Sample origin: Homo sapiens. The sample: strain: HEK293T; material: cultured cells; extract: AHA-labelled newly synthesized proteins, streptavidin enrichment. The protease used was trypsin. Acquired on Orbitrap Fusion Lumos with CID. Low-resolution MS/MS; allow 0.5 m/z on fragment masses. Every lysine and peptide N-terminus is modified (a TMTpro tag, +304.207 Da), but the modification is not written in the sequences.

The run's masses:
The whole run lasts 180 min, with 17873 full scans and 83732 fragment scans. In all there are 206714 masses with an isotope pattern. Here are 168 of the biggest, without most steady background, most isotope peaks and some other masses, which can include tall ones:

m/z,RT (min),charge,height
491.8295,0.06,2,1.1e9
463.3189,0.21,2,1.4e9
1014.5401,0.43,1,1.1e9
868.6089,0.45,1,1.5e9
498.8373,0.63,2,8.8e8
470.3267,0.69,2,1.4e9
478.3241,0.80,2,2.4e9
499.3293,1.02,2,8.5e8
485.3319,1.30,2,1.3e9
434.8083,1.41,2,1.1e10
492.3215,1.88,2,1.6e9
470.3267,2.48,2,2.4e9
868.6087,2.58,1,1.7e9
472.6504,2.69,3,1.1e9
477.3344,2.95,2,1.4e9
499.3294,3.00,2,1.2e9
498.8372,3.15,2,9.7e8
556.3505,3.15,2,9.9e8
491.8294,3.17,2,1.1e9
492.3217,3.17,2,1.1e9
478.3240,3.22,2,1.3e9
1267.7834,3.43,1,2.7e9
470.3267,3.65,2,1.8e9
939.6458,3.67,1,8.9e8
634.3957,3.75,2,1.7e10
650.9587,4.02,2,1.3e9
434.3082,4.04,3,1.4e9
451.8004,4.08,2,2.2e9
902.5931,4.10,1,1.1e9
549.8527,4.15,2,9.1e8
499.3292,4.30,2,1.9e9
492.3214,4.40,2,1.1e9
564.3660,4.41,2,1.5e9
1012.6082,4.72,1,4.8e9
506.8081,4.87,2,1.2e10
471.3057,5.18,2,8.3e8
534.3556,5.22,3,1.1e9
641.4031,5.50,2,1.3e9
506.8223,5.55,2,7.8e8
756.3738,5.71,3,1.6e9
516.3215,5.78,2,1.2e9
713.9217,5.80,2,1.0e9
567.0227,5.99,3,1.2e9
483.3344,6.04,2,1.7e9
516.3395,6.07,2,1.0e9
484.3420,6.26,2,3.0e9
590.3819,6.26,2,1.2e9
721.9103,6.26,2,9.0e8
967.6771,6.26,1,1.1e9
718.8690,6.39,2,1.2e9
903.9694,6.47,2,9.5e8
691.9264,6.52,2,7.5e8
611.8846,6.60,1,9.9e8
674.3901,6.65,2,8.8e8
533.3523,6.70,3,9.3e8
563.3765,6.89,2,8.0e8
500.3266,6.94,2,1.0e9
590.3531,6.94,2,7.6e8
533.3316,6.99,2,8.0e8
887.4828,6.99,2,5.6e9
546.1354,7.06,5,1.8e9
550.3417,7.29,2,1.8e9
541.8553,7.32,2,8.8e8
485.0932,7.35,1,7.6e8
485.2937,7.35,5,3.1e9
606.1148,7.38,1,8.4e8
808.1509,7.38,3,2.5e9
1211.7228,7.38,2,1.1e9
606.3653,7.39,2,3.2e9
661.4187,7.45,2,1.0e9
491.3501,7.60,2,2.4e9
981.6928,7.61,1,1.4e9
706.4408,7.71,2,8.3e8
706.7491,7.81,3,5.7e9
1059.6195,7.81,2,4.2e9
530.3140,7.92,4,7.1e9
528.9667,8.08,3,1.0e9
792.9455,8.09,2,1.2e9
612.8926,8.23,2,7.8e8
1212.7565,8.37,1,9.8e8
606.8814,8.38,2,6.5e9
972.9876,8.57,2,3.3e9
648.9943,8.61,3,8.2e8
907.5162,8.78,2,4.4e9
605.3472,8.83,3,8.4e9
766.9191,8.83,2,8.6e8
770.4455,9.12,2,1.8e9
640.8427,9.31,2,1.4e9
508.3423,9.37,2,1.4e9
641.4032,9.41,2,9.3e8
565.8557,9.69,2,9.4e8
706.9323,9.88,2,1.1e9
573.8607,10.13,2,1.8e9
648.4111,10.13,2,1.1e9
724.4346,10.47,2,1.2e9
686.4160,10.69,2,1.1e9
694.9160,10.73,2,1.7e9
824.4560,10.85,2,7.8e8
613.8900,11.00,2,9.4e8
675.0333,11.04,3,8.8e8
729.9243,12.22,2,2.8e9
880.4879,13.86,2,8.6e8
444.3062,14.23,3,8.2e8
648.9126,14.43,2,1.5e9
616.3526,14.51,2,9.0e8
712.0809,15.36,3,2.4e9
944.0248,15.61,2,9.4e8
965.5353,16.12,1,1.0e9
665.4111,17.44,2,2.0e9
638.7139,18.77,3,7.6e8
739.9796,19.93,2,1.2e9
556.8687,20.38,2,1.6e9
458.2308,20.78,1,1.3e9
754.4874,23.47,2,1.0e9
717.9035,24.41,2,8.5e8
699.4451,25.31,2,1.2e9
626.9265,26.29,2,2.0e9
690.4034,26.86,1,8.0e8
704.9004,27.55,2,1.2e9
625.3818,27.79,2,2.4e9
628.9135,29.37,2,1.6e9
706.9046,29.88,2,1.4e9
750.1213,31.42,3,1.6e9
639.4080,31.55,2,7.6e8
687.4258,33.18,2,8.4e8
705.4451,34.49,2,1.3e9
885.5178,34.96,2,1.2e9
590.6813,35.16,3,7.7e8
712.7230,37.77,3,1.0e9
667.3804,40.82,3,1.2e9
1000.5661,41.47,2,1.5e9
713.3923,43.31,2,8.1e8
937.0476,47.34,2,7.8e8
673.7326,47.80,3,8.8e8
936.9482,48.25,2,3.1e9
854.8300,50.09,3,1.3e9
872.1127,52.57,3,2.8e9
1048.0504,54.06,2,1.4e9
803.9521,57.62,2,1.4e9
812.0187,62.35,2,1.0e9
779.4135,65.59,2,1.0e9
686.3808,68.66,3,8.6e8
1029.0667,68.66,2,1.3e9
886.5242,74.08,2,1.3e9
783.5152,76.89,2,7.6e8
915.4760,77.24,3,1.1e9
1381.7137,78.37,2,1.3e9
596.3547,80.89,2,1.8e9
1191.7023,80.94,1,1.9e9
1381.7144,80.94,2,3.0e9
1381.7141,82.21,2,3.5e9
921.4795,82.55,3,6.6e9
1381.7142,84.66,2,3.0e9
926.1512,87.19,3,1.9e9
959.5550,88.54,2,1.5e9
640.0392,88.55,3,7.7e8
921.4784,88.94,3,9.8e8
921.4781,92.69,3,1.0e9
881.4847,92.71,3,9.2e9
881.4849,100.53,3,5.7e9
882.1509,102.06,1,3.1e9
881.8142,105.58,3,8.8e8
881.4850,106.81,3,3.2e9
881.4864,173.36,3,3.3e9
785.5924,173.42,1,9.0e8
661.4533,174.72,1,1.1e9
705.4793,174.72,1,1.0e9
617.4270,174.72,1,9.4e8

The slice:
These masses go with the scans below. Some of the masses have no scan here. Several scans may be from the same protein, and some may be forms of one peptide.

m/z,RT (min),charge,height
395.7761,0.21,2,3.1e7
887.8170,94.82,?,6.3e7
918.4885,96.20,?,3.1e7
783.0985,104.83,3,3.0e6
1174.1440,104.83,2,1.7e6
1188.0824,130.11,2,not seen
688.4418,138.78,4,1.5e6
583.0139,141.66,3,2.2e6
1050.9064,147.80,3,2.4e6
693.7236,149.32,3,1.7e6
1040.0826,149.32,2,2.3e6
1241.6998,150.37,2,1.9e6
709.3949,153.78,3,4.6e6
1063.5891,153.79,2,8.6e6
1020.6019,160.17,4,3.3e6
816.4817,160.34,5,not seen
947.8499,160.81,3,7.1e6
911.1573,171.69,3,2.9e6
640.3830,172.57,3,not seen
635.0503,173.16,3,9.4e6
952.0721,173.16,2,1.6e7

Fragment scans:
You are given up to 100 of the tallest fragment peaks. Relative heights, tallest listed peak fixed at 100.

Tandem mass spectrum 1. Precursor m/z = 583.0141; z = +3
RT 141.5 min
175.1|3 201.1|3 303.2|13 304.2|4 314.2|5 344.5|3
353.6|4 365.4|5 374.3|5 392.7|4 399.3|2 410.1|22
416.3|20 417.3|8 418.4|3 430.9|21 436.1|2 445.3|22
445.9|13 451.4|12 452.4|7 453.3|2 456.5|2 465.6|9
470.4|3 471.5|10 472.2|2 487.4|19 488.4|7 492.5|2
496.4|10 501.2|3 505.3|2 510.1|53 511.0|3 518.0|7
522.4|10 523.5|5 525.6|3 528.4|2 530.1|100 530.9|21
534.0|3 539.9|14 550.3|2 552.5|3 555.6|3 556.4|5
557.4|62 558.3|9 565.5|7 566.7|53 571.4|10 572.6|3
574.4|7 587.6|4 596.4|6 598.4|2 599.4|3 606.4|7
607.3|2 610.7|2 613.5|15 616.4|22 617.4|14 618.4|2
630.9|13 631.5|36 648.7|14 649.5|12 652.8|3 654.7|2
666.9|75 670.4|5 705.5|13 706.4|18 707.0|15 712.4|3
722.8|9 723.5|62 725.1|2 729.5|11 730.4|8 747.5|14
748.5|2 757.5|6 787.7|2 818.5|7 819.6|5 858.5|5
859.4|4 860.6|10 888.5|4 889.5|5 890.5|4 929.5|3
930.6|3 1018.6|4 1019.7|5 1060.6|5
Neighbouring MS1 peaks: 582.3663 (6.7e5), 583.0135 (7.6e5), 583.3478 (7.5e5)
Best match: ISSLLAELEAIQR (0.90)
From: Transcription termination factor 2 (TTF2, Q9UNY4)
Fragment assignments: 175.1 -> y1 | 303.2 -> y2 | 416.3 -> y3 | 487.4 -> y4 | 616.4 -> y5 | 729.5 -> y6 | 365.4 -> y6^2 | 858.5 -> y7 | 929.5 -> y8 | 465.6 -> y8^2 | 505.3 -> b2 | 705.5 -> b4 | 818.5 -> b5 | 445.3 -> b6^2 | 1018.6 -> b7 | 510.1 -> b7^2 | 566.7 -> b8^2 | 630.9 -> b9^2 | 666.9 -> b10^2 | 598.4 -> y5-H2O | 599.4 -> y5-NH3 | 574.4 -> b3-H2O | 557.4 -> b8-H2O^2 | 488.4 -> y4 M+1

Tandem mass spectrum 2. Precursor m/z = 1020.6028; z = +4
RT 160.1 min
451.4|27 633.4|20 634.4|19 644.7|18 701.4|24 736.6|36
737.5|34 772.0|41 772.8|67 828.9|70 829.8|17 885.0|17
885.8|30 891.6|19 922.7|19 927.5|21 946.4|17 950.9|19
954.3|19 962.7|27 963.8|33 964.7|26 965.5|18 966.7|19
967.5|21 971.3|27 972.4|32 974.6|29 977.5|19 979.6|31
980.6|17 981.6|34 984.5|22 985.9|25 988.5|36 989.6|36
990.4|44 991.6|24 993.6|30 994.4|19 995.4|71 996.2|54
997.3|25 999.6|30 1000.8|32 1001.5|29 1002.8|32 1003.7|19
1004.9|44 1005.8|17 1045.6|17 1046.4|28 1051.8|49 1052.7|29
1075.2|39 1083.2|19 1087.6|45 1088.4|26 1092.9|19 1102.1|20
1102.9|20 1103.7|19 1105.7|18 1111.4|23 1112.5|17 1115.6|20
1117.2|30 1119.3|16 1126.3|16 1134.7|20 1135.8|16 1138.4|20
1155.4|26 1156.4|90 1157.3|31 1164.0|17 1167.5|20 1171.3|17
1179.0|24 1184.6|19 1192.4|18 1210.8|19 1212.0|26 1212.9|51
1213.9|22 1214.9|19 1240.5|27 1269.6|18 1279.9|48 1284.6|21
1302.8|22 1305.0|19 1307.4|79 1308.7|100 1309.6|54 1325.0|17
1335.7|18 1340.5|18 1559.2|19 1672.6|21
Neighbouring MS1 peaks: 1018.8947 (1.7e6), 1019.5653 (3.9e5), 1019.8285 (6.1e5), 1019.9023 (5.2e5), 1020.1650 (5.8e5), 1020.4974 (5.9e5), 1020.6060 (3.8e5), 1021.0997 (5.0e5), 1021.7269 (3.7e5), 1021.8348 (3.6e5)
Best match: KPEPQVLAALLHALPLKEDLEEWVTIGR isolated at M+1 (0.35); KPEPQ(+0.98)VLAALLHALPLKEDLEEWVTIGR (0.30); KPEPQVLAALLHALPLKEDLEEWVTIGR(+0.98) (0.15)
From: Importin-4 (IPO4, Q8TEX9), if the peptide is right
Fragment assignments for the leading candidate: 989.6 -> y8 | 995.4 -> y14^2 | 1051.8 -> y15^2 | 1087.6 -> y16^2 | 963.8 -> b3 | 644.7 -> b6^2 | 736.6 -> b8^2 | 772.0 -> b9^2 | 828.9 -> b10^2 | 1045.6 -> b14^2

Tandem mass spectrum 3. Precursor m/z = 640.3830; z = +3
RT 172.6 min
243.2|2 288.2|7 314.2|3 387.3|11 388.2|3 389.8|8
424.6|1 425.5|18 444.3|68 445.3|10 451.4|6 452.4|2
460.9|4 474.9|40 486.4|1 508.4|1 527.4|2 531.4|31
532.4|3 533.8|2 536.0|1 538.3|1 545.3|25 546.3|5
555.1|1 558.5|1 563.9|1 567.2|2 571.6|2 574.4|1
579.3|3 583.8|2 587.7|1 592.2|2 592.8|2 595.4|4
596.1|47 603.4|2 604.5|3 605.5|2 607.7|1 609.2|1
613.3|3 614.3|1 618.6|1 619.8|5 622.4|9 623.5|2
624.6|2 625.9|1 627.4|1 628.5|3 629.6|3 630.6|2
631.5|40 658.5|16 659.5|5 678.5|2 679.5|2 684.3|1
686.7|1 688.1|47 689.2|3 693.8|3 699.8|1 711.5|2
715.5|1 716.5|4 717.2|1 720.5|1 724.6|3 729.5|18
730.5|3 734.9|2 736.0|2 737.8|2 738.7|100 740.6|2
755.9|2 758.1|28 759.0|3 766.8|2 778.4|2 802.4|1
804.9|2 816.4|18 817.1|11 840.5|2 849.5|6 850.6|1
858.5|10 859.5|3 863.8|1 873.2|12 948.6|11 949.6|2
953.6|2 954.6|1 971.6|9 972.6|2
Best match: QVVM(+15.99)AVLEALTGVLR (0.99)
From: Importin-4 (IPO4, Q8TEX9)
Fragment assignments: 288.2 -> y2 | 387.3 -> y3 | 444.3 -> y4 | 545.3 -> y5 | 658.5 -> y6 | 729.5 -> y7 | 858.5 -> y8 | 971.6 -> y9 | 778.4 -> b4 | 389.8 -> b4^2 | 849.5 -> b5 | 425.5 -> b5^2 | 948.6 -> b6 | 474.9 -> b6^2 | 531.4 -> b7^2 | 596.1 -> b8^2 | 688.1 -> b10^2 | 738.7 -> b11^2 | 816.4 -> b13^2 | 873.2 -> b14^2 | 711.5 -> y7-H2O | 840.5 -> y8-H2O | 953.6 -> y9-H2O | 622.4 -> b9-H2O^2 | 758.1 -> b12-H2O^2 | 631.5 -> b9^2 or b3 | 388.2 -> y3 M+1 | 445.3 -> y4 M+1 | 546.3 -> y5 M+1 | 659.5 -> y6 M+1 | 730.5 -> y7 M+1 | 850.6 -> b5 M+1 | 859.5 -> y8 M+1 | 949.6 -> b6 M+1 | 954.6 -> y9-H2O M+1 | 972.6 -> y9 M+1

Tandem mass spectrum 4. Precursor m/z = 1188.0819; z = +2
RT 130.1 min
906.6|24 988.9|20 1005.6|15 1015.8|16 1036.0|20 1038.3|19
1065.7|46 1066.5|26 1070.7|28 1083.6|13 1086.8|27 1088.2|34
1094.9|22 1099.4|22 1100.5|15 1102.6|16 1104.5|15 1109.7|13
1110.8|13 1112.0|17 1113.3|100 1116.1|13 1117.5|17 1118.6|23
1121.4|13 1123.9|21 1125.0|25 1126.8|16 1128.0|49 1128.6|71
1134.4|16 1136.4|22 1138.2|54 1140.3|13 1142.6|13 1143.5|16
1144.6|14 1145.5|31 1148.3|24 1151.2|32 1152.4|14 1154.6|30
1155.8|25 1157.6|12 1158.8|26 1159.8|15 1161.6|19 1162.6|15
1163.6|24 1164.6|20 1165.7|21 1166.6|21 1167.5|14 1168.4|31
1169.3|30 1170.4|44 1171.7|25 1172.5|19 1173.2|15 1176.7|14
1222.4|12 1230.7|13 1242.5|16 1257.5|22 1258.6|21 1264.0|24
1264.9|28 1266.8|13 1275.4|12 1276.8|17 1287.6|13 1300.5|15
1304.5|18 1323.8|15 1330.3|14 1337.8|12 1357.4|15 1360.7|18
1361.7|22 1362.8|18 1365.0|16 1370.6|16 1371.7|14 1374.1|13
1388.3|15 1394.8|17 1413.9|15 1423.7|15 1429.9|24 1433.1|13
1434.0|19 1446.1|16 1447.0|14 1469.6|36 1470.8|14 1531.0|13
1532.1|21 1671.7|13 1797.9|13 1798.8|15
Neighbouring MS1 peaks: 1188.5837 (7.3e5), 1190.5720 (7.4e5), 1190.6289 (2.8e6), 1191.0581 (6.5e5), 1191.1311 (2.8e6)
Best match: TLNASDVLSAMEEMEFQR (0.90)
From: DNA polymerase epsilon subunit 3 (POLE3, Q9NRF9)
Fragment assignments: 1099.4 -> y8 | 1170.4 -> y9 | 1257.5 -> y10 | 1370.6 -> y11 | 1469.6 -> y12 | 1671.7 -> y14 | 906.6 -> b6 | 1005.6 -> b7 | 1118.6 -> b8 | 1276.8 -> b10 | 1100.5 -> y8 M+1 | 1258.6 -> y10 M+1 | 1371.7 -> y11 M+1 | 1470.8 -> y12 M+1

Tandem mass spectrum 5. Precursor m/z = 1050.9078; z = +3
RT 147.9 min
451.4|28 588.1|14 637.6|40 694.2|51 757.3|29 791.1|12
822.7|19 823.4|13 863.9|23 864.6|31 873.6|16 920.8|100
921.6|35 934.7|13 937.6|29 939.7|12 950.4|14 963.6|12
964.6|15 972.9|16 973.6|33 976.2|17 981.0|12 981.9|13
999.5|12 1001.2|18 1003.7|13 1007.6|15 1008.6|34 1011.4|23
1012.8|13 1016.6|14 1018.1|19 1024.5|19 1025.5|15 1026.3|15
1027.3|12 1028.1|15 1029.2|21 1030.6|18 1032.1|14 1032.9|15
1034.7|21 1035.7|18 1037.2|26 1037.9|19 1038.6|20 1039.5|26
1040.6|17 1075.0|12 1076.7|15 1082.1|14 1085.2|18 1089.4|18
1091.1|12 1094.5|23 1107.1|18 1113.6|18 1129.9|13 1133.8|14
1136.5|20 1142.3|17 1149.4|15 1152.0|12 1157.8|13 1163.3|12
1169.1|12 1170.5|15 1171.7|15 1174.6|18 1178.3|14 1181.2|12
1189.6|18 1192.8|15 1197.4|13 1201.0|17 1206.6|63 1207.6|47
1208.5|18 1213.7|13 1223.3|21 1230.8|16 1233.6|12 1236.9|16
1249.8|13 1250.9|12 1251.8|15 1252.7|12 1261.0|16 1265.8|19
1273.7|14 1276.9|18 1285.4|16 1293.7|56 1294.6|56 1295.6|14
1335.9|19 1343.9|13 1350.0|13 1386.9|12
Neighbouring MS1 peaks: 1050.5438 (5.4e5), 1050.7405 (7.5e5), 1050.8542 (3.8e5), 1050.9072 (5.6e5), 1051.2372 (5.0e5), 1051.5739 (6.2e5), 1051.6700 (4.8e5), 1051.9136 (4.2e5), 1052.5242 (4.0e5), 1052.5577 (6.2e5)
Best match: QIQELEEVLSGLTLSPEQGTNEK (0.90)
From: Transcription termination factor 2 (TTF2, Q9UNY4)
Fragment assignments: 451.4 -> y1 | 1206.6 -> y8 | 1293.7 -> y9 | 939.7 -> y15^2 | 1273.7 -> b8 | 637.6 -> b8^2 | 1386.9 -> b9 | 822.7 -> b12^2 | 920.8 -> b14-H2O^2 | 694.2 -> y3 or b9^2 | 1174.6 -> b7 or y19^2 | 1207.6 -> y8 M+1 | 1294.6 -> y9 M+1

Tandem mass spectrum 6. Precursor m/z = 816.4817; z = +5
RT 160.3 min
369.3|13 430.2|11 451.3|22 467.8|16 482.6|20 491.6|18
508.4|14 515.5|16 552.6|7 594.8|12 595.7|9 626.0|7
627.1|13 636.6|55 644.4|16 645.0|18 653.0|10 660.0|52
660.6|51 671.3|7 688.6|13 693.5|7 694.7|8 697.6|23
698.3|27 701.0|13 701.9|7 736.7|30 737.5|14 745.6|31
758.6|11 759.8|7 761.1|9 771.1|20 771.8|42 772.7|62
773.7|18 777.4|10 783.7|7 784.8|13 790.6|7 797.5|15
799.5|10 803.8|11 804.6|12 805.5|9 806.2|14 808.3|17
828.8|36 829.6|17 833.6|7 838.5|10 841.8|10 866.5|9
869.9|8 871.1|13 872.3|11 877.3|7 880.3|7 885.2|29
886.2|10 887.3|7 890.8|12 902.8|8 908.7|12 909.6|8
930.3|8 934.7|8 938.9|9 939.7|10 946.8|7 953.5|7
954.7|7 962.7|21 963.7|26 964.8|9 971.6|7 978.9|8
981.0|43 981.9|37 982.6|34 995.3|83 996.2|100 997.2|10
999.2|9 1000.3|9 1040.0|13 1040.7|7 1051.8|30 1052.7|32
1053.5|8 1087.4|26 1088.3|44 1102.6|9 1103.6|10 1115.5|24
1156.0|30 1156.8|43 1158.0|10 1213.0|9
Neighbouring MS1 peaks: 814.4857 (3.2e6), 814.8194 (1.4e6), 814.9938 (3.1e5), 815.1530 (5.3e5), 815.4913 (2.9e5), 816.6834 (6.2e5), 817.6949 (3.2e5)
Best match: KPEPQVLAALLHALPLKEDLEEWVTIGR (0.98)
From: Importin-4 (IPO4, Q8TEX9)
Fragment assignments: 1102.6 -> y9 | 995.3 -> y14^2 | 1051.8 -> y15^2 | 1087.4 -> y16^2 | 1156.0 -> y17^2 | 369.3 -> b1^2 | 963.7 -> b3 | 482.6 -> b3^2 | 594.8 -> b5^2 | 644.4 -> b6^2 | 701.0 -> b7^2 | 736.7 -> b8^2 | 828.8 -> b10^2 | 885.2 -> b11^2 | 953.5 -> b12^2 | 971.6 -> y8-H2O | 964.8 -> b3 M+1

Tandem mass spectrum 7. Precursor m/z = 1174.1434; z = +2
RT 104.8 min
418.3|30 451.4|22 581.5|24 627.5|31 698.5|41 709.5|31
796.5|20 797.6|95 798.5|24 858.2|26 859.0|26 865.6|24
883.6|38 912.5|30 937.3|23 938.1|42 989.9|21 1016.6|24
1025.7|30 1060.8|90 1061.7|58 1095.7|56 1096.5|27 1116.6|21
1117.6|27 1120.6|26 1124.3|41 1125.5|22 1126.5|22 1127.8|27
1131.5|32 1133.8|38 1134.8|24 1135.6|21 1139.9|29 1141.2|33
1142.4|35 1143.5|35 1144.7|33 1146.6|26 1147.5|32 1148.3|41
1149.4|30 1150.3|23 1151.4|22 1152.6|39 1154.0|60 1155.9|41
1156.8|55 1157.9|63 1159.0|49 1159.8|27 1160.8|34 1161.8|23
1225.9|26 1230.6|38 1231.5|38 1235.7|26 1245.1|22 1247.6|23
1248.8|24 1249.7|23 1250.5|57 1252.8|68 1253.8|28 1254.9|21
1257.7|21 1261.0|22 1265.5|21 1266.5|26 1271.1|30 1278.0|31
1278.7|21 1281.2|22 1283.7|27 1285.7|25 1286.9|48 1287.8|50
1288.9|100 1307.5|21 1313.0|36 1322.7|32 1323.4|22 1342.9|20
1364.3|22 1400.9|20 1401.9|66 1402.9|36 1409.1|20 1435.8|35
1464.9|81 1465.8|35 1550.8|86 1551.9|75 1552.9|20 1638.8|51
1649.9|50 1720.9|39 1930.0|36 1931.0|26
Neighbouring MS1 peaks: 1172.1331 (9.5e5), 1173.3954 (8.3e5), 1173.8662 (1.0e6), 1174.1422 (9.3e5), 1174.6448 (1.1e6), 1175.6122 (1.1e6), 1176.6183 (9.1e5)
Best match: LYQSSPDQVIDVAPELLR (0.99)
From: Importin-4 (IPO4, Q8TEX9)
Fragment assignments: 627.5 -> y5 | 698.5 -> y6 | 797.6 -> y7 | 912.5 -> y8 | 1025.7 -> y9 | 1252.8 -> y11 | 1464.9 -> y13 | 1551.9 -> y14 | 1638.8 -> y15 | 1930.0 -> y17 | 418.3 -> b1 | 581.5 -> b2 | 709.5 -> b3 | 796.5 -> b4 | 883.6 -> b5 | 1095.7 -> b7 | 1322.7 -> b9 | 1435.8 -> b10 | 1550.8 -> b11 | 1649.9 -> b12 | 1720.9 -> b13 | 1235.7 -> y11-NH3 | 865.6 -> b5-H2O | 798.5 -> y7 M+1 | 1253.8 -> y11 M+1 | 1465.8 -> y13 M+1 | 1552.9 -> y14 M+1 | 1931.0 -> y17 M+1

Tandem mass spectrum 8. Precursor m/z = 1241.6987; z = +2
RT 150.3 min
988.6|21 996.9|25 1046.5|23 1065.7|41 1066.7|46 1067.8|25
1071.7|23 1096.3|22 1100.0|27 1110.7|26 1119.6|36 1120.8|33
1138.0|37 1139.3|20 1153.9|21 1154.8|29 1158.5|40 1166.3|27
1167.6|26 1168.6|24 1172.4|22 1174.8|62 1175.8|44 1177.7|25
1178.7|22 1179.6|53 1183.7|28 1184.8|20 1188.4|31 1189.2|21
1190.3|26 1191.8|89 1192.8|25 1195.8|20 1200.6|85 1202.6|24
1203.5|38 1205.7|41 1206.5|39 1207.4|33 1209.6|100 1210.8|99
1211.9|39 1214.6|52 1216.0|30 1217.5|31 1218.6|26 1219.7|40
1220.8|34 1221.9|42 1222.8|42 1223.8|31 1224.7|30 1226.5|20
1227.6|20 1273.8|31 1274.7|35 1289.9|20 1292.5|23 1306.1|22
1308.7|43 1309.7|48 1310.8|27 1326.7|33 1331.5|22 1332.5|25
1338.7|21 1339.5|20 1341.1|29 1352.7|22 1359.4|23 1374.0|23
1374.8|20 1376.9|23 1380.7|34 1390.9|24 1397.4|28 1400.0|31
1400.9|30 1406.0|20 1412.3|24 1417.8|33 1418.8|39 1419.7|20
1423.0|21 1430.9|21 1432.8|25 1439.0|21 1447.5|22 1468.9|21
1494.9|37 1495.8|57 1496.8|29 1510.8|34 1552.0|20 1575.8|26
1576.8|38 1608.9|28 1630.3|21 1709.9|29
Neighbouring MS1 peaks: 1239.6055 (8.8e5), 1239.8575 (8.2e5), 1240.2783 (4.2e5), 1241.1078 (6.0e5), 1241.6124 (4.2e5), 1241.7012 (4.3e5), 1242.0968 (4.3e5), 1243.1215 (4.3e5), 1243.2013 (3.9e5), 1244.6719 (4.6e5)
Best match: LLNETLGEVGSPGLLFYSLR (0.60)
From: Importin-4 (IPO4, Q8TEX9), if the peptide is right
Fragment assignments: 1065.7 -> y9 | 1209.6 -> y11 | 1308.7 -> y12 | 1494.9 -> y14 | 988.6 -> b6 | 1174.8 -> b8 | 1273.8 -> b9 | 1417.8 -> b11 | 1175.8 -> b8 M+1

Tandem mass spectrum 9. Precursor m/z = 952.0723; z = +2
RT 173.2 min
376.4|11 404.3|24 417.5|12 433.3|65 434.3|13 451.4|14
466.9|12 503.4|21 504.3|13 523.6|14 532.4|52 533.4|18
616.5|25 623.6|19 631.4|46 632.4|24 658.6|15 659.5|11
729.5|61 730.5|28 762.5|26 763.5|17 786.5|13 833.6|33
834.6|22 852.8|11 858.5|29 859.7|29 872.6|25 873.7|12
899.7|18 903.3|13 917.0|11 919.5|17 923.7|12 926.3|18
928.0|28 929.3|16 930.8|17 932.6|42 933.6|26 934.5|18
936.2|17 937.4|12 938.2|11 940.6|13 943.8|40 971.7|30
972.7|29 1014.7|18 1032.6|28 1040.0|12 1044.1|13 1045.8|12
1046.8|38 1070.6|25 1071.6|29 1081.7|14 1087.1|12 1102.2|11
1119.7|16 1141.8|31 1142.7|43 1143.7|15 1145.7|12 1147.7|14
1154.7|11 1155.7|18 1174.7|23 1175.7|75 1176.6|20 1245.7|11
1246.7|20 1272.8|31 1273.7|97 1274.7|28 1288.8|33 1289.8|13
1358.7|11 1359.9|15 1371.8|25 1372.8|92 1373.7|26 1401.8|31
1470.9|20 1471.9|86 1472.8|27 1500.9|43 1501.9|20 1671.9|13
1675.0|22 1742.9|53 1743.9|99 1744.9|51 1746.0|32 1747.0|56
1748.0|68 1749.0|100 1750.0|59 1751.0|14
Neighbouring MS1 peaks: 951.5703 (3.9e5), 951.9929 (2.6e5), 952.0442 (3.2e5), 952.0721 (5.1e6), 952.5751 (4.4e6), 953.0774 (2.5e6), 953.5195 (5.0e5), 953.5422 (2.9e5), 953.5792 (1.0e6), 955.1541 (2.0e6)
Relative to scan 3, this peptide measures about 16.00 Da lighter. The peaks in common include that scan's y6, y7, y8 and y9. Moved by the same mass: that scan's b4 to 762.5, b5 to 833.6, b6 to 932.6.
Best match: QVVMAVLEALTGVLR (0.99)
From: Importin-4 (IPO4, Q8TEX9)
Fragment assignments: 658.6 -> y6 | 729.5 -> y7 | 858.5 -> y8 | 971.7 -> y9 | 1070.6 -> y10 | 1141.8 -> y11 | 1272.8 -> y12 | 1371.8 -> y13 | 1470.9 -> y14 | 433.3 -> b1 | 532.4 -> b2 | 631.4 -> b3 | 762.5 -> b4 | 833.6 -> b5 | 932.6 -> b6 | 1045.8 -> b7 | 1174.7 -> b8 | 1245.7 -> b9 | 1358.7 -> b10 | 434.3 -> b1 M+1 | 533.4 -> b2 M+1 | 632.4 -> b3 M+1 | 730.5 -> y7 M+1 | 834.6 -> b5 M+1 | 933.6 -> b6 M+1

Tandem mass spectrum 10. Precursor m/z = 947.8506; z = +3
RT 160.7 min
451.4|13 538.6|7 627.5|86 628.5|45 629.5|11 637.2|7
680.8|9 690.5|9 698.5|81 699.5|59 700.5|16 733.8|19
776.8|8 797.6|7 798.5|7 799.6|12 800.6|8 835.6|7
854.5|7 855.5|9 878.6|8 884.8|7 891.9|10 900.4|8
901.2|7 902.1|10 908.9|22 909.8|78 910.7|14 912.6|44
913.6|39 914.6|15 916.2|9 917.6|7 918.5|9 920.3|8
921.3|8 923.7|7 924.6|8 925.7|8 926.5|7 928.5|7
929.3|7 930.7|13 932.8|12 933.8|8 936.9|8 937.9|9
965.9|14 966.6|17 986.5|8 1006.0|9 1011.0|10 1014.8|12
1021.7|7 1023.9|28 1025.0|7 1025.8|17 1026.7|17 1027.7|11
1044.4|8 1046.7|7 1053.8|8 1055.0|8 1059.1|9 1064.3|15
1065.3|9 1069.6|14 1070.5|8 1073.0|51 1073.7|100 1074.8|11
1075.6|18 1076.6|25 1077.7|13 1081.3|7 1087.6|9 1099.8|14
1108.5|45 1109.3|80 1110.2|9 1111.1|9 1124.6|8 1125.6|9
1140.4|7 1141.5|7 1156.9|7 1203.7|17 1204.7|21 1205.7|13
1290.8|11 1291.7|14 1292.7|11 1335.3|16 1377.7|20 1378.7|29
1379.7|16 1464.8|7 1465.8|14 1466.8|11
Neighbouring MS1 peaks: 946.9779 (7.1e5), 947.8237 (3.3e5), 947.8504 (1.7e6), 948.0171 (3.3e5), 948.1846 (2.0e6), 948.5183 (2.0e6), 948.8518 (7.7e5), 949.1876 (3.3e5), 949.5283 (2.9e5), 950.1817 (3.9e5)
Against scan 7, the neutral mass is about 494.26 Da heavier. Recurring here: scan 7's y5, y6, y7, y9 and y13. Shifted by that mass: scan 7's b2 to 1075.6 (b6 here), b4 to 1290.8 (b8 here), b5 to 1377.7 (b9 here).
Best match: LFSFLYQSSPDQVIDVAPELLR (0.95)
From: Importin-4 (IPO4, Q8TEX9)
Fragment assignments: 627.5 -> y5 | 698.5 -> y6 | 797.6 -> y7 | 1025.8 -> y9 | 1124.6 -> y10 | 1464.8 -> y13 | 776.8 -> y14^2 | 799.6 -> b4 | 1075.6 -> b6 | 1290.8 -> b8 | 1377.7 -> b9 | 1073.0 -> b16^2 | 1108.5 -> b17^2 | 1156.9 -> b18^2 | 912.6 -> y8 or b5 | 965.9 -> b14^2 or y17^2 | 1203.7 -> b7 or y21-H2O^2 | 628.5 -> y5 M+1 | 800.6 -> b4 M+1

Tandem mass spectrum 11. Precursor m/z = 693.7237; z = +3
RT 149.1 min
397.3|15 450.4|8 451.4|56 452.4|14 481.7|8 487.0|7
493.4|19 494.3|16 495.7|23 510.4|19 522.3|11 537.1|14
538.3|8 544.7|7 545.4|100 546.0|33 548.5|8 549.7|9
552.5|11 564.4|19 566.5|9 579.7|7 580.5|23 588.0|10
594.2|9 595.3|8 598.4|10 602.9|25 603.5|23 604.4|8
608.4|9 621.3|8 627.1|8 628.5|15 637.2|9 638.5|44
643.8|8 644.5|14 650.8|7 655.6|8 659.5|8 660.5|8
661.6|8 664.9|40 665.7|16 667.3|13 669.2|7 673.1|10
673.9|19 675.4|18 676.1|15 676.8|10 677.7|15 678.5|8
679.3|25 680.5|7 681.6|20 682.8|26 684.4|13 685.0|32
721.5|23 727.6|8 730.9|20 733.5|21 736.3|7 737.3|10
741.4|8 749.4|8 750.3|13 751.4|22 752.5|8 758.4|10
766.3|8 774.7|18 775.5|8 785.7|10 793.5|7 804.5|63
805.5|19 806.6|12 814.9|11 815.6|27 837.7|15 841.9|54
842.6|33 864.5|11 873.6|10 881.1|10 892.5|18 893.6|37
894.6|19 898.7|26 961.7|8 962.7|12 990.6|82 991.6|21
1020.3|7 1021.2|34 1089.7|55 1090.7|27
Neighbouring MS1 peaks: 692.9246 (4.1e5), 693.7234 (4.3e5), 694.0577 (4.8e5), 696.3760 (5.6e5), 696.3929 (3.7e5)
Best match: EGLEAWPQLLQLLQH (0.99)
From: Importin-4 (IPO4, Q8TEX9)
Fragment assignments: 397.3 -> y3 | 510.4 -> y4 | 751.4 -> y6 | 864.5 -> y7 | 1089.7 -> y9 | 545.4 -> y9^2 | 673.9 -> y11^2 | 604.4 -> b3 | 733.5 -> b4 | 804.5 -> b5 | 990.6 -> b6 | 608.4 -> b8^2 | 664.9 -> b9^2 | 721.5 -> b10^2 | 785.7 -> b11^2 | 841.9 -> b12^2 | 898.7 -> b13^2 | 962.7 -> b14^2 | 621.3 -> y5-NH3 | 638.5 -> y5 or y10^2 | 752.5 -> y6 M+1 | 805.5 -> b5 M+1 | 991.6 -> b6 M+1 | 1090.7 -> y9 M+1

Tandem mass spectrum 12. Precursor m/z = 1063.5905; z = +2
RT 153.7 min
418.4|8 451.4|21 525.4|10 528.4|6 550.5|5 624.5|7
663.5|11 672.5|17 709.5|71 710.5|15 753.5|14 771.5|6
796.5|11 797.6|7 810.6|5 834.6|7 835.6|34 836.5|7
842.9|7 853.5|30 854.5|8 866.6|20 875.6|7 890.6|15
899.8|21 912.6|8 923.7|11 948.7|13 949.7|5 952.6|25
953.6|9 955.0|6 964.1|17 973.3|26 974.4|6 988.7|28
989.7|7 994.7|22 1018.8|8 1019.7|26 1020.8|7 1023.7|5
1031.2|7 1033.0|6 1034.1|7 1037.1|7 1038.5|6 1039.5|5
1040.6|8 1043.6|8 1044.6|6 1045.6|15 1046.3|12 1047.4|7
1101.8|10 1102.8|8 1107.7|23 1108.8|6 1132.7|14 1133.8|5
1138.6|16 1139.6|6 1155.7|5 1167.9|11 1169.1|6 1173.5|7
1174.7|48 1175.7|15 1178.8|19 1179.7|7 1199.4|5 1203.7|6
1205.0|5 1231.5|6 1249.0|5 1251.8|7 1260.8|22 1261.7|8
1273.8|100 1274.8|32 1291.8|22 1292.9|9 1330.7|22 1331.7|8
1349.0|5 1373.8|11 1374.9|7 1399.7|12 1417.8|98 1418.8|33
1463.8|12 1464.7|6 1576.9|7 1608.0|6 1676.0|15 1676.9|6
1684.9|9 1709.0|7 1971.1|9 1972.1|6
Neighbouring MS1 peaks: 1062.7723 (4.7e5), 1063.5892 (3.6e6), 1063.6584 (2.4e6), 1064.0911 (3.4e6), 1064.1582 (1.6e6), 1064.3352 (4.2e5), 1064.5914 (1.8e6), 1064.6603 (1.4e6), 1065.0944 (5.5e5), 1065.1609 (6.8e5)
Best match: LLNETLGEVGSPGLLFY (0.99)
From: Importin-4 (IPO4, Q8TEX9)
Fragment assignments: 709.5 -> y6 | 796.5 -> y7 | 853.5 -> y8 | 952.6 -> y9 | 1138.6 -> y11 | 1251.8 -> y12 | 1709.0 -> y16 | 418.4 -> b1 | 875.6 -> b5 | 988.7 -> b6 | 1045.6 -> b7 | 1174.7 -> b8 | 1273.8 -> b9 | 1330.7 -> b10 | 1417.8 -> b11 | 1684.9 -> b14 | 1463.8 -> y14-H2O | 1399.7 -> b11-H2O | 710.5 -> y6 M+1 | 797.6 -> y7 M+1 | 854.5 -> y8 M+1 | 953.6 -> y9 M+1 | 989.7 -> b6 M+1 | 1139.6 -> y11 M+1 | 1175.7 -> b8 M+1 | 1274.8 -> b9 M+1 | 1331.7 -> b10 M+1 | 1418.8 -> b11 M+1 | 1464.7 -> y14-H2O M+1

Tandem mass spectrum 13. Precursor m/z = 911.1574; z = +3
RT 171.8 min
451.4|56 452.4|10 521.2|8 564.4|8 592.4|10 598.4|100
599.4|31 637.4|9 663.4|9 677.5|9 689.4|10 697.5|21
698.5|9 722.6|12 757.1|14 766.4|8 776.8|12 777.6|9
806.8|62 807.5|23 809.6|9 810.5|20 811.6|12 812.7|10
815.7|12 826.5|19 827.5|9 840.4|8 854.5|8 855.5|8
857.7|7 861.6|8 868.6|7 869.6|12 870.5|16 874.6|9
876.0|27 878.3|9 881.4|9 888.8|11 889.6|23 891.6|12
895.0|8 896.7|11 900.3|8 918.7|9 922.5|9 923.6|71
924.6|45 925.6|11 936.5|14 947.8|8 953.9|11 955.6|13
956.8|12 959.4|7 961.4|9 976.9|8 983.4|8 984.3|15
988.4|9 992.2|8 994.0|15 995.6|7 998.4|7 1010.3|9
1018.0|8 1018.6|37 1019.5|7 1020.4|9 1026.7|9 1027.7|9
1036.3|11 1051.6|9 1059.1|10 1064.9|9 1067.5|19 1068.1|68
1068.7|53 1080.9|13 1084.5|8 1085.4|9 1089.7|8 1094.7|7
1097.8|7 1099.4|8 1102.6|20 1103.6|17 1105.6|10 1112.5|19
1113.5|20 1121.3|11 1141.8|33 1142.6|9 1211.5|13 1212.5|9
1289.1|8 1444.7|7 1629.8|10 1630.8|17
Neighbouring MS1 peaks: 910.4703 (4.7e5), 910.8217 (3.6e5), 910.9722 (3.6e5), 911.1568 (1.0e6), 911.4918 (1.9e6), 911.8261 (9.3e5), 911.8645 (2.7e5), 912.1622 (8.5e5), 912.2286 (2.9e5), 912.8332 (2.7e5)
Best match: TSVAFLPYMESVFEEVFK (0.99)
From: Importin-4 (IPO4, Q8TEX9)
Fragment assignments: 451.4 -> y1 | 598.4 -> y2 | 697.5 -> y3 | 826.5 -> y4 | 955.6 -> y5 | 1102.6 -> y6 | 592.4 -> b3 | 663.4 -> b4 | 810.5 -> b5 | 923.6 -> b6 | 722.6 -> b10^2 | 1629.8 -> b12 | 815.7 -> b12^2 | 1018.0 -> b15^2 | 757.1 -> b11-H2O^2 | 806.8 -> b12-H2O^2 | 564.4 -> a3 | 452.4 -> y1 M+1 | 599.4 -> y2 M+1 | 698.5 -> y3 M+1 | 811.6 -> b5 M+1 | 827.5 -> y4 M+1 | 924.6 -> b6 M+1 | 1103.6 -> y6 M+1

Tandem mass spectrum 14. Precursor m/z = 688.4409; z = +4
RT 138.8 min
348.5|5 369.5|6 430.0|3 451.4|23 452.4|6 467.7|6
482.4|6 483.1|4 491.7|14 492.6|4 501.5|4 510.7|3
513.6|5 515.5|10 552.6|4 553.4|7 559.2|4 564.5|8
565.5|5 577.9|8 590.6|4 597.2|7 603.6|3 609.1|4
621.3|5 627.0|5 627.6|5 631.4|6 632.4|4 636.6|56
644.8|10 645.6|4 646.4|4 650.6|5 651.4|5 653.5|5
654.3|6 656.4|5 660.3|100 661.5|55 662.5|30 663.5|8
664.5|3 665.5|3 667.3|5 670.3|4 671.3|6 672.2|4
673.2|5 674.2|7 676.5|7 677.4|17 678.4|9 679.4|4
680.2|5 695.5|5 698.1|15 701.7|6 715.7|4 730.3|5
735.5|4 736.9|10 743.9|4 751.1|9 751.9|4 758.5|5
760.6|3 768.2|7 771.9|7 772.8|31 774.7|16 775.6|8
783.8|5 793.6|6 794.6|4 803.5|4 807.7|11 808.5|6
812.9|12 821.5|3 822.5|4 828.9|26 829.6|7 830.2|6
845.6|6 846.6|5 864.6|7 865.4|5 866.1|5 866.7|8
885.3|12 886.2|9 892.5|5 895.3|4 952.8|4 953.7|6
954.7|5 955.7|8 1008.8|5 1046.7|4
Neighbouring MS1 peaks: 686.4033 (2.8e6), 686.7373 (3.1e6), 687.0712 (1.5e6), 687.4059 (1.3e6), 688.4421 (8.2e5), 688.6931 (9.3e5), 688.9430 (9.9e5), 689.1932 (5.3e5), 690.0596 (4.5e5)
Relative to scan 6, the neutral mass is about 1327.64 Da lighter. Recurring here: scan 6's b6^2, b8^2, b10^2 and b11^2.
Best match: KPEPQVLAALLHALPLK (0.99)
From: Importin-4 (IPO4, Q8TEX9)
Fragment assignments: 451.4 -> y1 | 564.5 -> y2 | 774.7 -> y4 | 845.6 -> y5 | 644.8 -> b6^2 | 736.9 -> b8^2 | 828.9 -> b10^2 | 885.3 -> b11^2 | 452.4 -> y1 M+1 | 775.6 -> y4 M+1

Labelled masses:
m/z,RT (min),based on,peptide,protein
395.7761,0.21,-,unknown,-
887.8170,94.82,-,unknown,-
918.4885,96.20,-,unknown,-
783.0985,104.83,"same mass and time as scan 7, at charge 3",LYQSSPDQVIDVAPELLR,IPO4
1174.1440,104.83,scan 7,LYQSSPDQVIDVAPELLR,IPO4
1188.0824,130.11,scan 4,TLNASDVLSAMEEMEFQR,POLE3
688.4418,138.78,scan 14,KPEPQVLAALLHALPLK,IPO4
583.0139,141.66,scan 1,ISSLLAELEAIQR,TTF2
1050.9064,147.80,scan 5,QIQELEEVLSGLTLSPEQGTNEK,TTF2
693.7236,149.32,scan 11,EGLEAWPQLLQLLQH,IPO4
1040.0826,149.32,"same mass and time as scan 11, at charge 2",EGLEAWPQLLQLLQH,IPO4
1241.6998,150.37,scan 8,LLNETLGEVGSPGLLFYSLR (uncertain),"IPO4, if the peptide is right"
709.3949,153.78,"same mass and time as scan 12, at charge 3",LLNETLGEVGSPGLLFY,IPO4
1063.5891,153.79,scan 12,LLNETLGEVGSPGLLFY,IPO4
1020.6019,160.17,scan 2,KPEPQVLAALLHALPLKEDLEEWVTIGR isolated at M+1 (only a guess),"IPO4, if the peptide is right"
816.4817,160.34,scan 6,KPEPQVLAALLHALPLKEDLEEWVTIGR,IPO4
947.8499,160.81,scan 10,LFSFLYQSSPDQVIDVAPELLR,IPO4
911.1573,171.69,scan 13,TSVAFLPYMESVFEEVFK,IPO4
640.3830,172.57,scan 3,QVVM(+15.99)AVLEALTGVLR,IPO4
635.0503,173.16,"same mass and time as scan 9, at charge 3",QVVMAVLEALTGVLR,IPO4
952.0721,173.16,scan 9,QVVMAVLEALTGVLR,IPO4

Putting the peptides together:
- Scans 1 and 5: 2 peptides of Transcription termination factor 2 (TTF2, Q9UNY4). These scans cover residues 446-468 and 993-1005 of its 1162 residues.
- Scans 3, 6, 7, 9, 10, 11, 12, 13 and 14: 8 peptides of Importin-4 (IPO4, Q8TEX9). These scans cover residues 111-125, 163-179, 687-704, 766-780 and 976-1025 of its 1081 residues. Scans 2 and 8 may belong here too.